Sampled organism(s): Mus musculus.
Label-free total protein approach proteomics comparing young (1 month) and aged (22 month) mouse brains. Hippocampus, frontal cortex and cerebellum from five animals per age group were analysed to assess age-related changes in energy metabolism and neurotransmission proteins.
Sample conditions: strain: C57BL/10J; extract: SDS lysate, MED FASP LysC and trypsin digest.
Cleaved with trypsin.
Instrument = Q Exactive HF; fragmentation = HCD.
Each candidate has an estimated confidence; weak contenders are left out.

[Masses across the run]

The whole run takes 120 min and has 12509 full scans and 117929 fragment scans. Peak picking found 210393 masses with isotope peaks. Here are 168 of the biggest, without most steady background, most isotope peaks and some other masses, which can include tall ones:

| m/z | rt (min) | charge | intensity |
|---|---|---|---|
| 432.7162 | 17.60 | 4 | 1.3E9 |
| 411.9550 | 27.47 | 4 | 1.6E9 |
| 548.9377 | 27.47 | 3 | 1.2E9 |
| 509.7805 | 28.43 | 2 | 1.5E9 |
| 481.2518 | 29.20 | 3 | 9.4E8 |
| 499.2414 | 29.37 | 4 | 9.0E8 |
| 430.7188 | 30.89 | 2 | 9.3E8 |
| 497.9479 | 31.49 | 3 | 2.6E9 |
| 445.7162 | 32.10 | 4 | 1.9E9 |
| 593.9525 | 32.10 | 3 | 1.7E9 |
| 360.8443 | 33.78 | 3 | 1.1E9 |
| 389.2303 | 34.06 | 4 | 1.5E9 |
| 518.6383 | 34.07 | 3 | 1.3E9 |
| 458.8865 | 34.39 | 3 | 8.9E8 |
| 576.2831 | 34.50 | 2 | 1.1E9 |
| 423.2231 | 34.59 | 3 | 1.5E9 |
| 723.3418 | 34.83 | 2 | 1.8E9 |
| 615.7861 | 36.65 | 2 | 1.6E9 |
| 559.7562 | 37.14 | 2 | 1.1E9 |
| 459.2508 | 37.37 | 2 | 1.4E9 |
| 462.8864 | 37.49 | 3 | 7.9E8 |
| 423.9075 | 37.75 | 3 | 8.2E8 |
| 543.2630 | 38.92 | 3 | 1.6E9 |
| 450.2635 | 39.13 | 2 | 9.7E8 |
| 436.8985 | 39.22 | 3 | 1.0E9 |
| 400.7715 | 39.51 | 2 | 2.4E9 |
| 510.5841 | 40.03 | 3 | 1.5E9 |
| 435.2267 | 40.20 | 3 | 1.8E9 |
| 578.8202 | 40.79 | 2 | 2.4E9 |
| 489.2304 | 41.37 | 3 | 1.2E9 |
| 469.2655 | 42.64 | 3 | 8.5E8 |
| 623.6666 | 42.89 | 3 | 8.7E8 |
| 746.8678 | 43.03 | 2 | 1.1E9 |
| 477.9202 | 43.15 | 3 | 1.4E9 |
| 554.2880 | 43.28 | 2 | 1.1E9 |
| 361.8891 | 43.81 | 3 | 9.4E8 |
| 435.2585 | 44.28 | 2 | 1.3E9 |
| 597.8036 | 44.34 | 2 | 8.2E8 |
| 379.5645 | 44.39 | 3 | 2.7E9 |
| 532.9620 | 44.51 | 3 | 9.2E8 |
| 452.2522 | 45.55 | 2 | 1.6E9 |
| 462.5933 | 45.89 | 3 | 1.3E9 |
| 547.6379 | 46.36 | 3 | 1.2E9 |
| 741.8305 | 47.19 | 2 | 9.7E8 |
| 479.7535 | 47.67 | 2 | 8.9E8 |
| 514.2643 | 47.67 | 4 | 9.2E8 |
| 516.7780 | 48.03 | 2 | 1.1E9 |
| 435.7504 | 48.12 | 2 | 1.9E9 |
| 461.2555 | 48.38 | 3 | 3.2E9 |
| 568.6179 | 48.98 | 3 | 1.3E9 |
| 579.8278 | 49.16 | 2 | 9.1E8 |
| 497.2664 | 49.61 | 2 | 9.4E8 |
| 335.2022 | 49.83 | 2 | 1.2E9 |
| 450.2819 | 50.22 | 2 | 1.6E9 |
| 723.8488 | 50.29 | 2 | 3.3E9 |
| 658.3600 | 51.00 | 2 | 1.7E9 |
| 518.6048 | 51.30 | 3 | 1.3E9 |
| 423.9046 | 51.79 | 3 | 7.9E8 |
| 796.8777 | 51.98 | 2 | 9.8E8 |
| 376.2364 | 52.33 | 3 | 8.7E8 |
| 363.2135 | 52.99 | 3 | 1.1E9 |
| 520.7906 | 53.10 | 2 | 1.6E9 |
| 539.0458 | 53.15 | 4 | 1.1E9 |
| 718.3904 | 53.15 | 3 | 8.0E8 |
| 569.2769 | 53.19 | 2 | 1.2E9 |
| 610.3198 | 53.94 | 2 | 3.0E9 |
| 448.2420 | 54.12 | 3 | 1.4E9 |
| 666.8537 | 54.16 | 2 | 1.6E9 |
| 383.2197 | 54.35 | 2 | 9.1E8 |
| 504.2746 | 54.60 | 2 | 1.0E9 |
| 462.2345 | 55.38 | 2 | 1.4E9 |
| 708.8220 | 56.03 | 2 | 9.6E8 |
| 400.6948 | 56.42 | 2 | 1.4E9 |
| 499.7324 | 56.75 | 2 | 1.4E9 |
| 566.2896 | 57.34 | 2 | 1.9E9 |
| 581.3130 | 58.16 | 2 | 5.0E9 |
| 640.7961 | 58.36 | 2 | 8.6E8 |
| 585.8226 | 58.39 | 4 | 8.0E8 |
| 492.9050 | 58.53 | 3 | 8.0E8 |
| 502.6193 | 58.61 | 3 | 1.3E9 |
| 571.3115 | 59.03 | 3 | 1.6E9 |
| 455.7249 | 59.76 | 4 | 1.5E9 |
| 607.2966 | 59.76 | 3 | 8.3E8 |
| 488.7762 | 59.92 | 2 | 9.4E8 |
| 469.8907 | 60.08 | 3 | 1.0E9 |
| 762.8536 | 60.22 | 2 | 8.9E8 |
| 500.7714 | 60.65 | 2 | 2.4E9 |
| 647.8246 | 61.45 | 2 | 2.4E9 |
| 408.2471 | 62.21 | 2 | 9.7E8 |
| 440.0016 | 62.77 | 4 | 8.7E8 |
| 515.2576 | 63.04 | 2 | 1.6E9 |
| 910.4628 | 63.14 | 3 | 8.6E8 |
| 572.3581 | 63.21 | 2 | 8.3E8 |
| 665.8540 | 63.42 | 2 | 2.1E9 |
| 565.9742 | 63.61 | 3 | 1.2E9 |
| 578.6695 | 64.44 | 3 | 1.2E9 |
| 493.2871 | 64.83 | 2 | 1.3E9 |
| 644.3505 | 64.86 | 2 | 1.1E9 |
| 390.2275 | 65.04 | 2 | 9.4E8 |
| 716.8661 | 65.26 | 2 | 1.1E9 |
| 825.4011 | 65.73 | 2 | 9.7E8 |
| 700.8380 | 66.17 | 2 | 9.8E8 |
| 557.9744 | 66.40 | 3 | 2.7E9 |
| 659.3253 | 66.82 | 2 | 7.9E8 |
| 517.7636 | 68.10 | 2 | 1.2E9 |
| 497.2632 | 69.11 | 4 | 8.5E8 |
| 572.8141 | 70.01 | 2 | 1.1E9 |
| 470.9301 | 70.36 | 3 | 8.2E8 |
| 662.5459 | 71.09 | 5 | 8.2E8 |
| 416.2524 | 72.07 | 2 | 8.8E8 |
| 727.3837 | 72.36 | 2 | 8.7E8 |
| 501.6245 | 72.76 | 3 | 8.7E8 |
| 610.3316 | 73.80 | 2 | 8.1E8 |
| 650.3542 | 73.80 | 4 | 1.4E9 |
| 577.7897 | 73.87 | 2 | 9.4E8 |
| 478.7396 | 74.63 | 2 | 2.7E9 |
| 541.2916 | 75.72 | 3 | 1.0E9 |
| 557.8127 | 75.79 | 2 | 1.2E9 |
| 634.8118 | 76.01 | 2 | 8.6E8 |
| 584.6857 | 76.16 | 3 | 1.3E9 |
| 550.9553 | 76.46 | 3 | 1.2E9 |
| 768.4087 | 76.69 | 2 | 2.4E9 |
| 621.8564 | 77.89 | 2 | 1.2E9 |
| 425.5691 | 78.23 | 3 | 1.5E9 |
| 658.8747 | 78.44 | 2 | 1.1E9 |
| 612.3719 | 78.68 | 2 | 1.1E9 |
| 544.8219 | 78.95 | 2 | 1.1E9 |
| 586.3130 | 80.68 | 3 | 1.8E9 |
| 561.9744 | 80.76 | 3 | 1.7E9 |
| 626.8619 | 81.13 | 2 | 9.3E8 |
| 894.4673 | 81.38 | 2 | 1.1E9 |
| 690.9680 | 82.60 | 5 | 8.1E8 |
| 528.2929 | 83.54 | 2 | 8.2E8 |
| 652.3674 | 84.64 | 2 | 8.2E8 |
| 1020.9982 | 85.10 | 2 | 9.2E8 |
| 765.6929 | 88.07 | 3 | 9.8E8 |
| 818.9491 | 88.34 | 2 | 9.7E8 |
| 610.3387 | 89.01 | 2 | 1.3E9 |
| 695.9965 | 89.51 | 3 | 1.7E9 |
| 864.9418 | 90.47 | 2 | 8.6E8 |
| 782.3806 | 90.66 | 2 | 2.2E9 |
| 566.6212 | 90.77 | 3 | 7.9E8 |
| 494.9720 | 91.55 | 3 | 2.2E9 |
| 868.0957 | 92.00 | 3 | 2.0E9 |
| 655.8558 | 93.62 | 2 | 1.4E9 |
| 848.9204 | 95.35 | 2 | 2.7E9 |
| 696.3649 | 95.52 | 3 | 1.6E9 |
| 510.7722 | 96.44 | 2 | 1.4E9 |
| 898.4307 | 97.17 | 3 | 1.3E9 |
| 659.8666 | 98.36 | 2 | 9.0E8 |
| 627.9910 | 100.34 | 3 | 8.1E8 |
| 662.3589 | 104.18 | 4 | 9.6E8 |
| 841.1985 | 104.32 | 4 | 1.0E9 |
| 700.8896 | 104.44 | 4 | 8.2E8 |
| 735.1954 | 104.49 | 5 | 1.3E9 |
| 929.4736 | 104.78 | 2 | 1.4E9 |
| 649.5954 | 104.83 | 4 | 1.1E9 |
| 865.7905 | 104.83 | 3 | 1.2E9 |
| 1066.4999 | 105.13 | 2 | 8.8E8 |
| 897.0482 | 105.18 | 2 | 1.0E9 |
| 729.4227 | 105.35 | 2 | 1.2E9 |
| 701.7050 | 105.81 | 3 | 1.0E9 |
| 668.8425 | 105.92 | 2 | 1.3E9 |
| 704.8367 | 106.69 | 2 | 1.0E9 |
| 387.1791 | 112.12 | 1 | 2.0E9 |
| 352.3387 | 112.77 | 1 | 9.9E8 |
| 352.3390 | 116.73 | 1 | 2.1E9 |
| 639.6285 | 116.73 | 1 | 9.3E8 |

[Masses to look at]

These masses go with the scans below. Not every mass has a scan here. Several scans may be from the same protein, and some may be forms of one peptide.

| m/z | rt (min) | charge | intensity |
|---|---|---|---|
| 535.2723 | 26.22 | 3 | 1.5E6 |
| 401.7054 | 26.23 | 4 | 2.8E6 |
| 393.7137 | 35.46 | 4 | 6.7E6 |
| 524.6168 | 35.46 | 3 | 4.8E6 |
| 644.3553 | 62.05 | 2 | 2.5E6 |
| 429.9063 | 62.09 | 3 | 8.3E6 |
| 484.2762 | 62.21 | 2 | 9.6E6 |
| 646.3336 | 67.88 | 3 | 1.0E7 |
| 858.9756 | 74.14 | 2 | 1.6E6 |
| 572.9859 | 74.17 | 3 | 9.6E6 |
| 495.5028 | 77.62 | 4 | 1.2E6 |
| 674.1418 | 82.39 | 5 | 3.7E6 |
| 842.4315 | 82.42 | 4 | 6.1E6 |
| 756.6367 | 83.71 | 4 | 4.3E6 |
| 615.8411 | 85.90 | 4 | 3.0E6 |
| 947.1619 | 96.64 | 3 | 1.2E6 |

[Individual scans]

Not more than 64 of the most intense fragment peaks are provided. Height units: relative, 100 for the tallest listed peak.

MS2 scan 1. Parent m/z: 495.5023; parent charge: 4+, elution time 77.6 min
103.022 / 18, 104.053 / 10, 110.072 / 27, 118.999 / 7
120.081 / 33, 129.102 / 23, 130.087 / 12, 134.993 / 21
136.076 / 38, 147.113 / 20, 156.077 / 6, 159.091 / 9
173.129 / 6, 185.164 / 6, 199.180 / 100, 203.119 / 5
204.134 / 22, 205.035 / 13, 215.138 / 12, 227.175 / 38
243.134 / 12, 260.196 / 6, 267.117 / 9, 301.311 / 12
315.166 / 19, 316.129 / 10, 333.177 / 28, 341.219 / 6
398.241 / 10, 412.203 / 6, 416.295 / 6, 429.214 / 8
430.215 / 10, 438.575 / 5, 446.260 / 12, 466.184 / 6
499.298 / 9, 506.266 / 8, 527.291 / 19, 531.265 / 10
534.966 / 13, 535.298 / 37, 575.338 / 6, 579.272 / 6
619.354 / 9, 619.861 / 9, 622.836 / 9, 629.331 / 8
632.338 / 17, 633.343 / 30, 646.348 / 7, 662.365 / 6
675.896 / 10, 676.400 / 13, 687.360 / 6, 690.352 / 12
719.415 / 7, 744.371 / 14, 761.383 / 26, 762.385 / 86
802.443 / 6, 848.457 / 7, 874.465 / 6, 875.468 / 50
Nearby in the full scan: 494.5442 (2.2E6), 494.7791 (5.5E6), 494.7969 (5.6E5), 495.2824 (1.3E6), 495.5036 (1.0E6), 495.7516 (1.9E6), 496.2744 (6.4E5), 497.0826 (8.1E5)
Match: VRDGVYFMYEALHGPPK [99%]
From: Adenylosuccinate synthetase isozyme 1 (Adss1, P28650)
Fragment matches: {"147.113": "y1+", "341.219": "y3+", "398.241": "y4+", "535.298": "y5+", "719.415": "y7+", "848.457": "y8+", "506.266": "y9++", "527.291": "b5+", "690.352": "b6+", "579.272": "b15+++", "129.102": "y1-H2O+", "130.087": "y1-NH3+", "120.081": "b2-NH3++", "499.298": "a5+", "662.365": "a6+", "104.053": "imm(M)", "110.072": "imm(H)", "136.076": "imm(Y)"}

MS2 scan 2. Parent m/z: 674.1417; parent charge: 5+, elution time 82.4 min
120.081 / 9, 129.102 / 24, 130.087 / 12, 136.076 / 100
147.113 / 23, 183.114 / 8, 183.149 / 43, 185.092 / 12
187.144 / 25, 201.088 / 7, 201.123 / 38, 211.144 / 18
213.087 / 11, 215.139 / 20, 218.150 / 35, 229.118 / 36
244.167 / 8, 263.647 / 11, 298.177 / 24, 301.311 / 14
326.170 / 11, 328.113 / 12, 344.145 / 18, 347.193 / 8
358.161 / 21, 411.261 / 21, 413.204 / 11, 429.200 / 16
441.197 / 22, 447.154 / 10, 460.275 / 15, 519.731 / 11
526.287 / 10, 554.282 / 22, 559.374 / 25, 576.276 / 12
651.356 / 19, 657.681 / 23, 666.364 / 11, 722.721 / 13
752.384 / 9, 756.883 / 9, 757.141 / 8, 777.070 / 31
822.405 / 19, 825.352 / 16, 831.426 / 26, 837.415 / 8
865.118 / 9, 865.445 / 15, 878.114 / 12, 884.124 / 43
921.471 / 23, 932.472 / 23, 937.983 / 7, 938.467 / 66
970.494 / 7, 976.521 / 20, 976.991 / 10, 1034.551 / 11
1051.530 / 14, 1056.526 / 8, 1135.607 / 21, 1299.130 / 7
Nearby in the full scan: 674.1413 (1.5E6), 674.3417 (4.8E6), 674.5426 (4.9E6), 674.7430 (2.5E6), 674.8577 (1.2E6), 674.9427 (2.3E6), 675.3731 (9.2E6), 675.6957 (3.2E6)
Match: IDDPIYGTYYVDHINRRTQFENPVLEAK [99%]
From: Membrane-associated guanylate kinase, WW and PDZ domain-containing protein 2 (Magi2, Q9WVQ1)
Fragment matches: {"147.113": "y1+", "218.150": "y2+", "347.193": "y3+", "460.275": "y4+", "976.521": "y16++", "651.356": "y16+++", "722.721": "y18+++", "777.070": "y19+++", "831.426": "y20+++", "865.118": "y21+++", "884.124": "y22+++", "938.467": "y23+++", "229.118": "b2+", "344.145": "b3+", "441.197": "b4+", "554.282": "b5+", "1299.130": "b21++", "129.102": "y1-H2O+", "130.087": "y1-NH3+", "201.123": "a2+", "413.204": "a4+", "526.287": "a5+", "183.149": "int PI-CO", "185.092": "int DP-CO", "201.088": "int EA", "211.144": "int PI", "213.087": "int DP", "326.170": "int DPI", "328.113": "int DDP", "120.081": "imm(F)", "136.076": "imm(Y)", "865.445": "y21+++ isotope"}

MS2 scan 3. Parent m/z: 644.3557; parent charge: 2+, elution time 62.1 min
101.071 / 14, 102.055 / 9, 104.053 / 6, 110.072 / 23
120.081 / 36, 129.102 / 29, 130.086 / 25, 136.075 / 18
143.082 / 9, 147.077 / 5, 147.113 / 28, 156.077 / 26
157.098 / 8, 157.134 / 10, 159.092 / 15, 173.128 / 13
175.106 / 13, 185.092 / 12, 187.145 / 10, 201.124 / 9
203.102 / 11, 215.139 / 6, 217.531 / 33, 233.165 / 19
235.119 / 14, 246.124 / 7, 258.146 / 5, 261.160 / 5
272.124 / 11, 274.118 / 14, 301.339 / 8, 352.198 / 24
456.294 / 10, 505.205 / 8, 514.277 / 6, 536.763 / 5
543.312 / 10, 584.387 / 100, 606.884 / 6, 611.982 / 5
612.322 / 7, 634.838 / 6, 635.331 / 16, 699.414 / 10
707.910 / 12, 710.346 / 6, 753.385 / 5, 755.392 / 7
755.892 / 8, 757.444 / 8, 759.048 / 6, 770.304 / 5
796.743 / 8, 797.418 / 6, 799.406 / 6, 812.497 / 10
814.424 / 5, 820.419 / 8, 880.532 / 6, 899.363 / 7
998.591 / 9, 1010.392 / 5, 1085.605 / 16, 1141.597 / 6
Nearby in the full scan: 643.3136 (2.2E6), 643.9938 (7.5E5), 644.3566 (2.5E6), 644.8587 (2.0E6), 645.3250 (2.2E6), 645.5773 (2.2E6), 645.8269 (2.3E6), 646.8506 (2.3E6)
Match: TTSWLDPRLAK [99%]
From: Membrane-associated guanylate kinase, WW and PDZ domain-containing protein 2 (Magi2, Q9WVQ1)
Fragment matches: {"147.113": "y1+", "584.387": "y5+", "699.414": "y6+", "812.497": "y7+", "1085.605": "y9+", "543.312": "y9++", "203.102": "b2+", "1141.597": "b10+", "129.102": "y1-H2O+", "130.086": "y1-NH3+", "201.124": "y2-NH3+", "185.092": "b2-H2O+", "272.124": "b3-H2O+", "175.106": "a2+", "159.092": "imm(W)"}

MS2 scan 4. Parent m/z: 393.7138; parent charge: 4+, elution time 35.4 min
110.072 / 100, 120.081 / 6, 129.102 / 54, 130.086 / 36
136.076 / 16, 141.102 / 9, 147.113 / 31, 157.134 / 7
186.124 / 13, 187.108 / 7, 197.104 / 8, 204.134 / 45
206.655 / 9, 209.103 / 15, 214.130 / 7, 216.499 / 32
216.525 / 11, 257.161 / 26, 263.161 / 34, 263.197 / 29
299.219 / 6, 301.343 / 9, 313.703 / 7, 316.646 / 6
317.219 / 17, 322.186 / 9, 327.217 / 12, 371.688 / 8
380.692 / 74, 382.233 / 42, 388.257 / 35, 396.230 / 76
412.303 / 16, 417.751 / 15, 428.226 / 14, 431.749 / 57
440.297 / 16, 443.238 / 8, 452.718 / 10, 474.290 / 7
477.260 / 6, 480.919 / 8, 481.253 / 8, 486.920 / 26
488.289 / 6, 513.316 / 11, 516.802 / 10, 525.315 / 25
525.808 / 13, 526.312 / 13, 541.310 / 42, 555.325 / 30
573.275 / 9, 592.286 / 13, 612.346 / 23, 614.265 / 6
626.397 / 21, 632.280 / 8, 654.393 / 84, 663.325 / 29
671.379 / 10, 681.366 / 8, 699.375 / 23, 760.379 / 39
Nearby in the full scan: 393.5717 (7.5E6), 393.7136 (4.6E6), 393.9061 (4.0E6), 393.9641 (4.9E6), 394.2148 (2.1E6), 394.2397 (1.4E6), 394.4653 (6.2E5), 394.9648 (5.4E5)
Match: IGRIIDGSPADRCAK [99%]
From: Membrane-associated guanylate kinase, WW and PDZ domain-containing protein 2 (Magi2, Q9WVQ1)
Fragment matches: {"147.113": "y1+", "477.260": "y4+", "592.286": "y5+", "663.325": "y6+", "760.379": "y7+", "380.692": "y7++", "452.718": "y9++", "486.920": "y14+++", "327.217": "b3+", "440.297": "b4+", "129.102": "y1-H2O+", "130.086": "y1-NH3+", "371.688": "y7-H2O++", "299.219": "a3+", "412.303": "a4+"}
Another precursor seems to contribute: AAREILHAIGK, charge 3, m/z 393.57; its peaks: y2+ 204.134, y3+ 317.219, y4+ 388.257, b4+ 428.226, y5+ 525.315, b5+ 541.310, b6+ 654.393

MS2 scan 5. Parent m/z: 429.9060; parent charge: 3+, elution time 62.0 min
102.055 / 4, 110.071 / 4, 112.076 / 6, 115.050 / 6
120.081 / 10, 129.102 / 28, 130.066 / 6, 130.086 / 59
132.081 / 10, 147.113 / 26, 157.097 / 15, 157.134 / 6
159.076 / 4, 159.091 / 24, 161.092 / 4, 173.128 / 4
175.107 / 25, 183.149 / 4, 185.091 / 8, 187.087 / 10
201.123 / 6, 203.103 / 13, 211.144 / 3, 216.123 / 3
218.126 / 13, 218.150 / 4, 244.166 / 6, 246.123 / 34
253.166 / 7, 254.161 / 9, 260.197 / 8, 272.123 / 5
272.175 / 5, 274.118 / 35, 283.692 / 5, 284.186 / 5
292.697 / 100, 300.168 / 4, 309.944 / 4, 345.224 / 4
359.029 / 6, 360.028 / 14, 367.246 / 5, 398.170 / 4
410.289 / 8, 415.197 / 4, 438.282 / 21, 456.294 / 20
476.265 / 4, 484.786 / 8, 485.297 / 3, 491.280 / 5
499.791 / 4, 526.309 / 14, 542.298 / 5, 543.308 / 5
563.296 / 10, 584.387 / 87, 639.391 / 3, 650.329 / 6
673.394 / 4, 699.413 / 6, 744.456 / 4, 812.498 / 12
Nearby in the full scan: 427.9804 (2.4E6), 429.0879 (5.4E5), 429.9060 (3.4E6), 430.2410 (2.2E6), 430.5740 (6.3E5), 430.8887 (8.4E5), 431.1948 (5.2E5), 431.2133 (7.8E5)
The same neutral mass as scan 3, at another charge and at about the same time. Shared peaks include that scan's b2+, y1+, y5+, y6+, y7+ and y9++.
Match: TTSWLDPRLAK [99%]
From: Membrane-associated guanylate kinase, WW and PDZ domain-containing protein 2 (Magi2, Q9WVQ1)
Fragment matches: {"147.113": "y1+", "218.150": "y2+", "584.387": "y5+", "292.697": "y5++", "699.413": "y6+", "812.498": "y7+", "499.791": "y8++", "543.308": "y9++", "203.103": "b2+", "129.102": "y1-H2O+", "130.086": "y1-NH3+", "201.123": "y2-NH3+", "284.186": "y5-NH3++", "491.280": "y8-NH3++", "185.091": "b2-H2O+", "272.123": "b3-H2O+", "175.107": "a2+", "246.123": "int SW-CO", "254.161": "int PR", "272.175": "int WL-CO", "274.118": "int SW", "300.168": "int WL", "367.246": "int PRL", "415.197": "int WLD", "438.282": "int PRLA", "159.091": "imm(W)"}

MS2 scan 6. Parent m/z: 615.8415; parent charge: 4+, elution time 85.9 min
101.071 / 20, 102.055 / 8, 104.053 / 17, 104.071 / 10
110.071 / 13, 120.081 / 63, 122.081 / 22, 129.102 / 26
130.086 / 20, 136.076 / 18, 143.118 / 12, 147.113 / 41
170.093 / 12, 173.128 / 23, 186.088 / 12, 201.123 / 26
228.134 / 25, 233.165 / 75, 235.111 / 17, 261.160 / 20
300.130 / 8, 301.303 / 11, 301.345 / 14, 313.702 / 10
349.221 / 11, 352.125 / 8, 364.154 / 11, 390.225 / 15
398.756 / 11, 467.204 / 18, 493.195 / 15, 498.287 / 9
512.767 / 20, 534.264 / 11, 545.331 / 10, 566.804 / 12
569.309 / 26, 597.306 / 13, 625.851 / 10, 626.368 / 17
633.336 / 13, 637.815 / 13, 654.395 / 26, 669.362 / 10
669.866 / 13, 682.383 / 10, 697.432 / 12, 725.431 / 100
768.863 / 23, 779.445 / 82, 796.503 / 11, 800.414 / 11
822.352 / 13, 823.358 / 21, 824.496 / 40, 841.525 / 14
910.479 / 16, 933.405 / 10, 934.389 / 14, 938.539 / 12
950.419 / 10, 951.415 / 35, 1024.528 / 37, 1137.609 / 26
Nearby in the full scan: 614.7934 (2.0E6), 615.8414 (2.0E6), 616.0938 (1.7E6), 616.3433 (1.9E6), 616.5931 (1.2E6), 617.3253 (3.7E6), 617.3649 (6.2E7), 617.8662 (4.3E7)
Match: VGDRILAVNGQSIINMPHADIVK [99%]
From: Membrane-associated guanylate kinase, WW and PDZ domain-containing protein 2 (Magi2, Q9WVQ1)
Fragment matches: {"147.113": "y1+", "545.331": "y5+", "682.383": "y6+", "228.134": "y6+++", "779.445": "y7+", "390.225": "y7++", "910.479": "y8+", "1024.528": "y9+", "512.767": "y9++", "1137.609": "y10+", "569.309": "y10++", "625.851": "y11++", "669.362": "y12++", "654.395": "b6+", "725.431": "b7+", "824.496": "b8+", "938.539": "b9+", "498.287": "b10++", "130.086": "y1-NH3+", "129.102": "a2+", "697.432": "a7+", "796.503": "a8+", "173.128": "int SI-CO", "186.088": "int GQ", "201.123": "int SI", "300.130": "int NGQ", "534.264": "int PHADI", "633.336": "int PHADIV", "101.071": "imm(Q)", "104.053": "imm(M)", "110.071": "imm(H)", "669.866": "y12++ isotope"}

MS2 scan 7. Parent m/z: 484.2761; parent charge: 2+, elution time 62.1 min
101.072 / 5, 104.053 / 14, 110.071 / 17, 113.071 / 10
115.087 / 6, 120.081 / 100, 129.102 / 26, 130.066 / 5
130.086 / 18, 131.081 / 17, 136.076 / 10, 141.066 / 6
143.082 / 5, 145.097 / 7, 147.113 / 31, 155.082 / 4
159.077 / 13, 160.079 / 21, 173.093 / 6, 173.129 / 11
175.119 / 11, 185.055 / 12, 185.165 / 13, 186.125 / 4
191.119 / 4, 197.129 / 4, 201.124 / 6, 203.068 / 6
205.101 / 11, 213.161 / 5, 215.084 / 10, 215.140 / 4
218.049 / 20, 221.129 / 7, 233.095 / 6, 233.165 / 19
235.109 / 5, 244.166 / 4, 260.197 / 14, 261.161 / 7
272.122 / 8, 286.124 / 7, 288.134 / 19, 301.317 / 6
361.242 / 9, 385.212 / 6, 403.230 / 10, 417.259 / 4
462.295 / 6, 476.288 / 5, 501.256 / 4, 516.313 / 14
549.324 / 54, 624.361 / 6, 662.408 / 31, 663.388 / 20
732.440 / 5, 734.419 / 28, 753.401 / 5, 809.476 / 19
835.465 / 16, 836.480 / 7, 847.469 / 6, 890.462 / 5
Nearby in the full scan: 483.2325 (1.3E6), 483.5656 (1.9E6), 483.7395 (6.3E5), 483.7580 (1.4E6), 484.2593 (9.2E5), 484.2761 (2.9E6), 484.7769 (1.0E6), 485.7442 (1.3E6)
Match: GTFLSTTLK [99%]
From: Membrane-associated guanylate kinase, WW and PDZ domain-containing protein 2 (Magi2, Q9WVQ1)
Fragment matches: {"147.113": "y1+", "260.197": "y2+", "361.242": "y3+", "462.295": "y4+", "549.324": "y5+", "662.408": "y6+", "809.476": "y7+", "159.077": "b2+", "129.102": "y1-H2O+", "130.086": "y1-NH3+", "141.066": "b2-H2O+", "288.134": "b3-H2O+", "131.081": "a2+", "173.129": "int LS-CO", "197.129": "int TL-H2O", "201.124": "int LS", "215.140": "int TL", "233.165": "int FL-CO", "261.161": "int FL", "120.081": "imm(F)"}

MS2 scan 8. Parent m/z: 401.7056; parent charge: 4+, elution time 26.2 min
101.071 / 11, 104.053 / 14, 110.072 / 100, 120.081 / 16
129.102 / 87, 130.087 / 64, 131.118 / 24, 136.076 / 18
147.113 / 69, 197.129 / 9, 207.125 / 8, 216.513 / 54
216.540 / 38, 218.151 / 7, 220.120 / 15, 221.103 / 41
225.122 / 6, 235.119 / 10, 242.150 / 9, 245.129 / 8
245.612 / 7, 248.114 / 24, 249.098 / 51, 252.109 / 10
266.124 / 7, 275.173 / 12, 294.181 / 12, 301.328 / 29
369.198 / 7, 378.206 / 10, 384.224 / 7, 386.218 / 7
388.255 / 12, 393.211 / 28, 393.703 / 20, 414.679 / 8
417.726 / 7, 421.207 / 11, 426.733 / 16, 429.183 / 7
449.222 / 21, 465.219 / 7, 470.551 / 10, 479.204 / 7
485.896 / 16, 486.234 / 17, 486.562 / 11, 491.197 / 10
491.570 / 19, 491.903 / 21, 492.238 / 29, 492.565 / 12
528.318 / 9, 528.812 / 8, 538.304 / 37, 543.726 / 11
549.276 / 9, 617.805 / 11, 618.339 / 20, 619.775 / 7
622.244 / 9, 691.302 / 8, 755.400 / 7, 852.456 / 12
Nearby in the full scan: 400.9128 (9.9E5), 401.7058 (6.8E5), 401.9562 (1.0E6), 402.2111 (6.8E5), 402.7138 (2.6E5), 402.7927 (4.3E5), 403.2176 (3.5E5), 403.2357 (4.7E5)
Match: LQQHNMPHTELGAK [99%]
From: Membrane-associated guanylate kinase, WW and PDZ domain-containing protein 2 (Magi2, Q9WVQ1)
Fragment matches: {"147.113": "y1+", "218.151": "y2+", "275.173": "y3+", "388.255": "y4+", "618.339": "y6+", "755.400": "y7+", "378.206": "y7++", "852.456": "y8+", "426.733": "y8++", "549.276": "y10++", "617.805": "y11++", "242.150": "b2+", "486.562": "b13+++", "129.102": "y1-H2O+", "130.087": "y1-NH3+", "369.198": "y7-H2O++", "417.726": "y8-H2O++", "225.122": "b2-NH3+", "245.129": "b4-H2O++", "101.071": "imm(Q)", "104.053": "imm(M)", "110.072": "imm(H)"}

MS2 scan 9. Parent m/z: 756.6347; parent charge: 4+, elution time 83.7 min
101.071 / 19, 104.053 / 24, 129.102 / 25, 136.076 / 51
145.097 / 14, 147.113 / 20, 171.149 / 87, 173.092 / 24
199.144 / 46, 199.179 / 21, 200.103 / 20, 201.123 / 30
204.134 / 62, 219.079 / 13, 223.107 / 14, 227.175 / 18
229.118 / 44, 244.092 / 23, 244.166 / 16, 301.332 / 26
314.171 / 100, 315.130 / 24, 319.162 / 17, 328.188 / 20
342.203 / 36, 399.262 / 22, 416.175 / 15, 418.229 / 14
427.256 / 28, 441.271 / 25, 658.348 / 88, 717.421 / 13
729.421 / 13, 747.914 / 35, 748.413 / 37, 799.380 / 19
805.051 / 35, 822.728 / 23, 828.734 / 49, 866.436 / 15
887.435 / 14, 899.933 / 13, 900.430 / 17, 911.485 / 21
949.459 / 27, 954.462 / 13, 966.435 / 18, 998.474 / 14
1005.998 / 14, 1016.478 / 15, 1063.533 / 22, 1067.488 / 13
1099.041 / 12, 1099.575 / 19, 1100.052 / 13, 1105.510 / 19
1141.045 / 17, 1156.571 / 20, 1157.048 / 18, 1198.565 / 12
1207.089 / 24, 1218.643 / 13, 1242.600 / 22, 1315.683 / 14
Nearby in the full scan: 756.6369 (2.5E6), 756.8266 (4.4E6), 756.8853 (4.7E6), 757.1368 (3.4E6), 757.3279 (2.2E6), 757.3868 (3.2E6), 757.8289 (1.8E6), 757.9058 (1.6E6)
Match: VVDLLATDADIVSRCQGGNNAGHTVVVDGK [99%]
From: Adenylosuccinate synthetase isozyme 1 (Adss1, P28650)
Fragment matches: {"147.113": "y1+", "204.134": "y2+", "319.162": "y3+", "418.229": "y4+", "717.421": "y7+", "911.485": "y9+", "899.933": "y18++", "949.459": "y19++", "1005.998": "y20++", "1063.533": "y21++", "1099.041": "y22++", "1207.089": "y24++", "805.051": "y24+++", "1242.600": "y25++", "828.734": "y25+++", "866.436": "y26+++", "199.144": "b2+", "314.171": "b3+", "427.256": "b4+", "129.102": "y1-H2O+", "1198.565": "y24-NH3++", "171.149": "a2+", "399.262": "a4+", "145.097": "int AT-CO", "173.092": "int AT", "199.179": "int LL-CO", "201.123": "int TV", "227.175": "int LL", "229.118": "int DL", "328.188": "int VDL", "342.203": "int DLL", "441.271": "int VDLL", "101.071": "imm(Q)", "900.430": "y18++ isotope"}

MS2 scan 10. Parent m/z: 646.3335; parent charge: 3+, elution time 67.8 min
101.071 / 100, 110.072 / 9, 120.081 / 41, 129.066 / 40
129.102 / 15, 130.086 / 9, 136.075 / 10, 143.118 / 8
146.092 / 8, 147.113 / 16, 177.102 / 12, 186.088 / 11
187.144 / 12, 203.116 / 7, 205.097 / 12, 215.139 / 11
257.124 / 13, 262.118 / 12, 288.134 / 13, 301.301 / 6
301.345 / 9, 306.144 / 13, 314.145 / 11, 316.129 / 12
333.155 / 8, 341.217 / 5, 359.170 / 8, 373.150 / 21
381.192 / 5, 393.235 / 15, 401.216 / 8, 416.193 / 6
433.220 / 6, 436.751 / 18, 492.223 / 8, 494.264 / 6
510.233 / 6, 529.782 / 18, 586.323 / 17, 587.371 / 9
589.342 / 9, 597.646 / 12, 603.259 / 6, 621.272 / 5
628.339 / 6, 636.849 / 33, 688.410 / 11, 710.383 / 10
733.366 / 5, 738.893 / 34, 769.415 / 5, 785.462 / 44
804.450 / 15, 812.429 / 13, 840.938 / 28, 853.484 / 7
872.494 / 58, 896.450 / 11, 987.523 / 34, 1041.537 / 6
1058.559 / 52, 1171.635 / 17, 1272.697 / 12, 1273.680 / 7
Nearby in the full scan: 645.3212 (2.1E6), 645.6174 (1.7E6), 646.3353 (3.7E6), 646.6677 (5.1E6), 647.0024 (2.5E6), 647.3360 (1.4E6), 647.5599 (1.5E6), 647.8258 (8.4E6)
Match: GAQGFGFTIADSPTGQRVK [99%]
From: Membrane-associated guanylate kinase, WW and PDZ domain-containing protein 2 (Magi2, Q9WVQ1)
Fragment matches: {"147.113": "y1+", "688.410": "y6+", "785.462": "y7+", "393.235": "y7++", "872.494": "y8+", "436.751": "y8++", "987.523": "y9+", "494.264": "y9++", "1058.559": "y10+", "529.782": "y10++", "1171.635": "y11+", "586.323": "y11++", "1272.697": "y12+", "636.849": "y12++", "710.383": "y13++", "738.893": "y14++", "812.429": "y15++", "840.938": "y16++", "129.066": "b2+", "257.124": "b3+", "314.145": "b4+", "129.102": "y1-H2O+", "130.086": "y1-NH3+", "1041.537": "y10-NH3+", "628.339": "y12-NH3++", "896.450": "y17-NH3++", "101.071": "a2+", "177.102": "int GF-CO", "186.088": "int QG", "187.144": "int TI-CO", "205.097": "int GF", "215.139": "int TI", "262.118": "int GFG", "288.134": "int GFT-H2O", "306.144": "int GFT", "333.155": "int QGF", "120.081": "imm(F)"}

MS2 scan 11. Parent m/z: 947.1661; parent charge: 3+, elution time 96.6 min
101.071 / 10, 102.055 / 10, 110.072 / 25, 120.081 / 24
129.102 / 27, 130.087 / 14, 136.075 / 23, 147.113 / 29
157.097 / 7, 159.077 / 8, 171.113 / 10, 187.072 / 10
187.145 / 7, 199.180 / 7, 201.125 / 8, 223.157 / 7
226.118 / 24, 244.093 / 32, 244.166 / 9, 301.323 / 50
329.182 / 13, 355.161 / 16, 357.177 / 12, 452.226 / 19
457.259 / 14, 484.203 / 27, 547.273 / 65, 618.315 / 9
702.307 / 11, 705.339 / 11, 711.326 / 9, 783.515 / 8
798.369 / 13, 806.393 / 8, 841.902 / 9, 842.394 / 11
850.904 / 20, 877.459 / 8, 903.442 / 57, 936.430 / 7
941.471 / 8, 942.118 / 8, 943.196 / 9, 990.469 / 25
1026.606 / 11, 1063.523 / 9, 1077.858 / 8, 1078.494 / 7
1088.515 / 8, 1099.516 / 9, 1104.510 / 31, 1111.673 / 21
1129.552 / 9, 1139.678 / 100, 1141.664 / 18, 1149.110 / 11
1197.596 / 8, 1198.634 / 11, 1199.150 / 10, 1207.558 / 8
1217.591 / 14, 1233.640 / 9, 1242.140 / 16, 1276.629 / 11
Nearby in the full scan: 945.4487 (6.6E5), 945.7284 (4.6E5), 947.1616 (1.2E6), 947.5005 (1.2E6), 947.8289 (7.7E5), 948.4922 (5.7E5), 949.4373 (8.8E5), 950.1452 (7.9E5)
Match: DAGLSVTLRIIPQEELNSPTSAPSSEK [90%]
From: Membrane-associated guanylate kinase, WW and PDZ domain-containing protein 2 (Magi2, Q9WVQ1)
Fragment matches: {"147.113": "y1+", "547.273": "y5+", "618.315": "y6+", "705.339": "y7+", "806.393": "y8+", "903.442": "y9+", "452.226": "y9++", "990.469": "y10+", "1104.510": "y11+", "1217.591": "y12+", "850.904": "y16++", "1149.110": "y21++", "1198.634": "y22++", "1242.140": "y23++", "187.072": "b2+", "244.093": "b3+", "357.177": "b4+", "457.259": "b9++", "1026.606": "b10+", "1139.678": "b11+", "129.102": "y1-H2O+", "130.087": "y1-NH3+", "841.902": "y16-H2O++", "842.394": "y16-NH3++", "1233.640": "y23-NH3++", "159.077": "a2+", "329.182": "a4+", "941.471": "precursor-NH3+++", "171.113": "int GL", "201.125": "int LS", "226.118": "int PQ", "355.161": "int PQE", "484.203": "int PQEE", "101.071": "imm(Q)", "102.055": "imm(E)"}

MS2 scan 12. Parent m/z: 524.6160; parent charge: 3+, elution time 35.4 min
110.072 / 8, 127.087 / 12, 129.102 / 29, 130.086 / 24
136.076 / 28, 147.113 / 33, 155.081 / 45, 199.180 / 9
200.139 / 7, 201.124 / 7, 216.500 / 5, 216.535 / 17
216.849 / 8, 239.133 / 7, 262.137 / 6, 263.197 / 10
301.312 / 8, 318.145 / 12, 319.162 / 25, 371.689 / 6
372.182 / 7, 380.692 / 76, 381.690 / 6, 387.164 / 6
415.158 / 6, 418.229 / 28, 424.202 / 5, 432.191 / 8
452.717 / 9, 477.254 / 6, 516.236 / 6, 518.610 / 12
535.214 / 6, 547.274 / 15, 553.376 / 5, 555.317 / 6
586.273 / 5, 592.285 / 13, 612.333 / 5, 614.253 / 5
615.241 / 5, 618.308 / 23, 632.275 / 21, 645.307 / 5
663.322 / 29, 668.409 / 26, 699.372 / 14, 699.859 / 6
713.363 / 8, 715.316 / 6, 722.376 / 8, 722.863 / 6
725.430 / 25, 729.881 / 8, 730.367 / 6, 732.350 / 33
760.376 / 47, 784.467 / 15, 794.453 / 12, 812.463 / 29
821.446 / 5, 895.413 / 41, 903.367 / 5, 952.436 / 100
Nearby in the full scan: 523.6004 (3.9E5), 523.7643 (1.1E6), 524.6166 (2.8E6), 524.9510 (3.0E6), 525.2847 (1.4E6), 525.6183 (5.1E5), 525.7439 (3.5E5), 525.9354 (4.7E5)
Same neutral mass as scan 4, in a different charge state and at about the same time. The peaks in common include that scan's y1+, y4+, y5+, y6+, y7+, y7++ and y9++.
Match: IGRIIDGSPADRCAK [99%]
From: Membrane-associated guanylate kinase, WW and PDZ domain-containing protein 2 (Magi2, Q9WVQ1)
Fragment matches: {"147.113": "y1+", "477.254": "y4+", "239.133": "y4++", "592.285": "y5+", "663.322": "y6+", "760.376": "y7+", "380.692": "y7++", "424.202": "y8++", "452.717": "y9++", "729.881": "y14++", "553.376": "b5+", "668.409": "b6+", "725.430": "b7+", "812.463": "b8+", "713.363": "b14++", "129.102": "y1-H2O+", "130.086": "y1-NH3+", "200.139": "y2-H2O+", "201.124": "y2-NH3+", "645.307": "y6-H2O+", "371.689": "y7-H2O++", "372.182": "y7-NH3++", "794.453": "b8-H2O+", "784.467": "a8+", "518.610": "precursor-H2O+++"}

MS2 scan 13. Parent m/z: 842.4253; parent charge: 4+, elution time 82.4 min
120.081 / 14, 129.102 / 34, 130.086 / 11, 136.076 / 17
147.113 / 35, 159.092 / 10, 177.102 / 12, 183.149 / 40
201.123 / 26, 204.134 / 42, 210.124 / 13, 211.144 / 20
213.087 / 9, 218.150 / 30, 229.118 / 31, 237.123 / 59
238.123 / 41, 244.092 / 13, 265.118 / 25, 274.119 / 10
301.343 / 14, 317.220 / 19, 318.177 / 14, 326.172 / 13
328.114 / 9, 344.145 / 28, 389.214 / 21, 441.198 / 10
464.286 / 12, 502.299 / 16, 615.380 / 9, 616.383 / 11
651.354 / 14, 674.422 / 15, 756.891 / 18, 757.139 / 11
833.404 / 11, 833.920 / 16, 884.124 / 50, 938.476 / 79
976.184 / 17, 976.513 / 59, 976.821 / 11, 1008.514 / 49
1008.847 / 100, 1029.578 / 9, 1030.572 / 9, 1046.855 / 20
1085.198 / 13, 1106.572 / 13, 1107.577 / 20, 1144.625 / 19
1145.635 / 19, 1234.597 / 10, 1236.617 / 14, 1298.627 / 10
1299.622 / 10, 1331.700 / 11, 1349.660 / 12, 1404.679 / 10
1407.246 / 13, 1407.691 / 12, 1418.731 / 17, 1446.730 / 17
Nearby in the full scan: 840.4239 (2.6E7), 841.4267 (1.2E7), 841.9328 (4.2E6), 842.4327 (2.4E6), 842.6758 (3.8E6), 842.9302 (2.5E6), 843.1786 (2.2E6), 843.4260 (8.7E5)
The same neutral mass as scan 2, at another charge and at about the same time. Shared peaks include that scan's b3+, b4+, y1+, y2+, y16++, y16+++, y22+++ and y23+++.
Match: IDDPIYGTYYVDHINRRTQFENPVLEAK [90%]
From: Membrane-associated guanylate kinase, WW and PDZ domain-containing protein 2 (Magi2, Q9WVQ1)
Fragment matches: {"147.113": "y1+", "218.150": "y2+", "976.513": "y16++", "651.354": "y16+++", "884.124": "y22+++", "938.476": "y23+++", "976.184": "y24+++", "1008.514": "y25+++", "1046.855": "y26+++", "1085.198": "y27+++", "229.118": "b2+", "344.145": "b3+", "441.198": "b4+", "833.404": "b14++", "1234.597": "b20++", "1404.679": "b23++", "129.102": "y1-H2O+", "130.086": "y1-NH3+", "201.123": "a2+", "326.172": "int DPI", "328.114": "int DDP", "120.081": "imm(F)", "136.076": "imm(Y)", "1008.847": "y25+++ isotope"}

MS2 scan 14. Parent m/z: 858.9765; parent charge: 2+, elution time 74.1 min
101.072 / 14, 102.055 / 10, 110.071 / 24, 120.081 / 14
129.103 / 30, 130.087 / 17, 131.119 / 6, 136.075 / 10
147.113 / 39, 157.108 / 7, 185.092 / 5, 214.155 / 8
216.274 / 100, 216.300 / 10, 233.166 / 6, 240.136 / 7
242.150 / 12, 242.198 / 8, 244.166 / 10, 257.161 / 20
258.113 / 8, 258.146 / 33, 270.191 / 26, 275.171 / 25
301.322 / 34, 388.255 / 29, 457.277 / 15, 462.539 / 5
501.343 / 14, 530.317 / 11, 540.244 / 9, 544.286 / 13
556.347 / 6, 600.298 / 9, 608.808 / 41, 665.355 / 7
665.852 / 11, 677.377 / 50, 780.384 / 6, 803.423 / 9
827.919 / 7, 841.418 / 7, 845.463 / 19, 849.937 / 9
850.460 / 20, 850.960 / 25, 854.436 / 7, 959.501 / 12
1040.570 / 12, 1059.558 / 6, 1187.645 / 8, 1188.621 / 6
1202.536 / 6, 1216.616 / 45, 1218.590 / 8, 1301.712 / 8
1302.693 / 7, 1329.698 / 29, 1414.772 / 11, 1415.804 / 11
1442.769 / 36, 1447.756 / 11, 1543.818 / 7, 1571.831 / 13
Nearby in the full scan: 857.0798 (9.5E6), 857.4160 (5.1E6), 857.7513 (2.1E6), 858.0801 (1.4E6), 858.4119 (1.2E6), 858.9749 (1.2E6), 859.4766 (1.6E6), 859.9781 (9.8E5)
Match: RIPYFPANQEILQK [99%]
From: Adenylosuccinate synthetase isozyme 1 (Adss1, P28650)
Fragment matches: {"147.113": "y1+", "275.171": "y2+", "388.255": "y3+", "501.343": "y4+", "1040.570": "y9+", "1187.645": "y10+", "1447.756": "y12+", "270.191": "b2+", "530.317": "b4+", "677.377": "b5+", "845.463": "b7+", "959.501": "b8+", "544.286": "b9++", "1216.616": "b10+", "608.808": "b10++", "1329.698": "b11+", "665.355": "b11++", "1442.769": "b12+", "129.103": "y1-H2O+", "130.087": "y1-NH3+", "257.161": "y2-H2O+", "258.146": "y2-NH3+", "1543.818": "y13-NH3+", "600.298": "b10-NH3++", "242.198": "a2+", "1188.621": "a10+", "850.460": "precursor-NH3++", "214.155": "int LQ-CO", "242.150": "int LQ", "540.244": "int PANQE", "101.072": "imm(Q)", "102.055": "imm(E)", "120.081": "imm(F)", "136.075": "imm(Y)", "665.852": "b11++ isotope", "850.960": "precursor-NH3++ isotope"}

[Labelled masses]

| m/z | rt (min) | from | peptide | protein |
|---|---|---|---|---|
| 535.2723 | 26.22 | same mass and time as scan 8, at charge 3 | LQQHNMPHTELGAK | Magi2 |
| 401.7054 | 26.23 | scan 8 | LQQHNMPHTELGAK | Magi2 |
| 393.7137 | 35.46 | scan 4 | IGRIIDGSPADRCAK | Magi2 |
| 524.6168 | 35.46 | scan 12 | IGRIIDGSPADRCAK | Magi2 |
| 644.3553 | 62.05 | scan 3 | TTSWLDPRLAK | Magi2 |
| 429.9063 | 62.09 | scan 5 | TTSWLDPRLAK | Magi2 |
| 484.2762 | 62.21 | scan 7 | GTFLSTTLK | Magi2 |
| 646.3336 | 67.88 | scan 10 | GAQGFGFTIADSPTGQRVK | Magi2 |
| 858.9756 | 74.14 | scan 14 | RIPYFPANQEILQK | Adss1 |
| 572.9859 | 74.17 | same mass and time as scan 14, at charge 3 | RIPYFPANQEILQK | Adss1 |
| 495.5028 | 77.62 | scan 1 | VRDGVYFMYEALHGPPK | Adss1 |
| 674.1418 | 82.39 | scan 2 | IDDPIYGTYYVDHINRRTQFENPVLEAK | Magi2 |
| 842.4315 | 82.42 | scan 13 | IDDPIYGTYYVDHINRRTQFENPVLEAK | Magi2 |
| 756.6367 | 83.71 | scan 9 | VVDLLATDADIVSRCQGGNNAGHTVVVDGK | Adss1 |
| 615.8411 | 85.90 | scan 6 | VGDRILAVNGQSIINMPHADIVK | Magi2 |
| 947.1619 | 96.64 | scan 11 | DAGLSVTLRIIPQEELNSPTSAPSSEK | Magi2 |

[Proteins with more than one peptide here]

- Scans 1, 9 and 14: 3 peptides of Adenylosuccinate synthetase isozyme 1 (Adss1, P28650). These scans cover residues 49-78, 232-248 and 385-398 of its 457 residues.
- Scans 2, 3, 4, 5, 6, 7, 8, 10, 11, 12 and 13: 8 peptides of Membrane-associated guanylate kinase, WW and PDZ domain-containing protein 2 (Magi2, Q9WVQ1). These scans cover residues 326-336, 356-383, 386-399, 421-429, 610-628, 953-967, 970-992 and 996-1022 of its 1275 residues.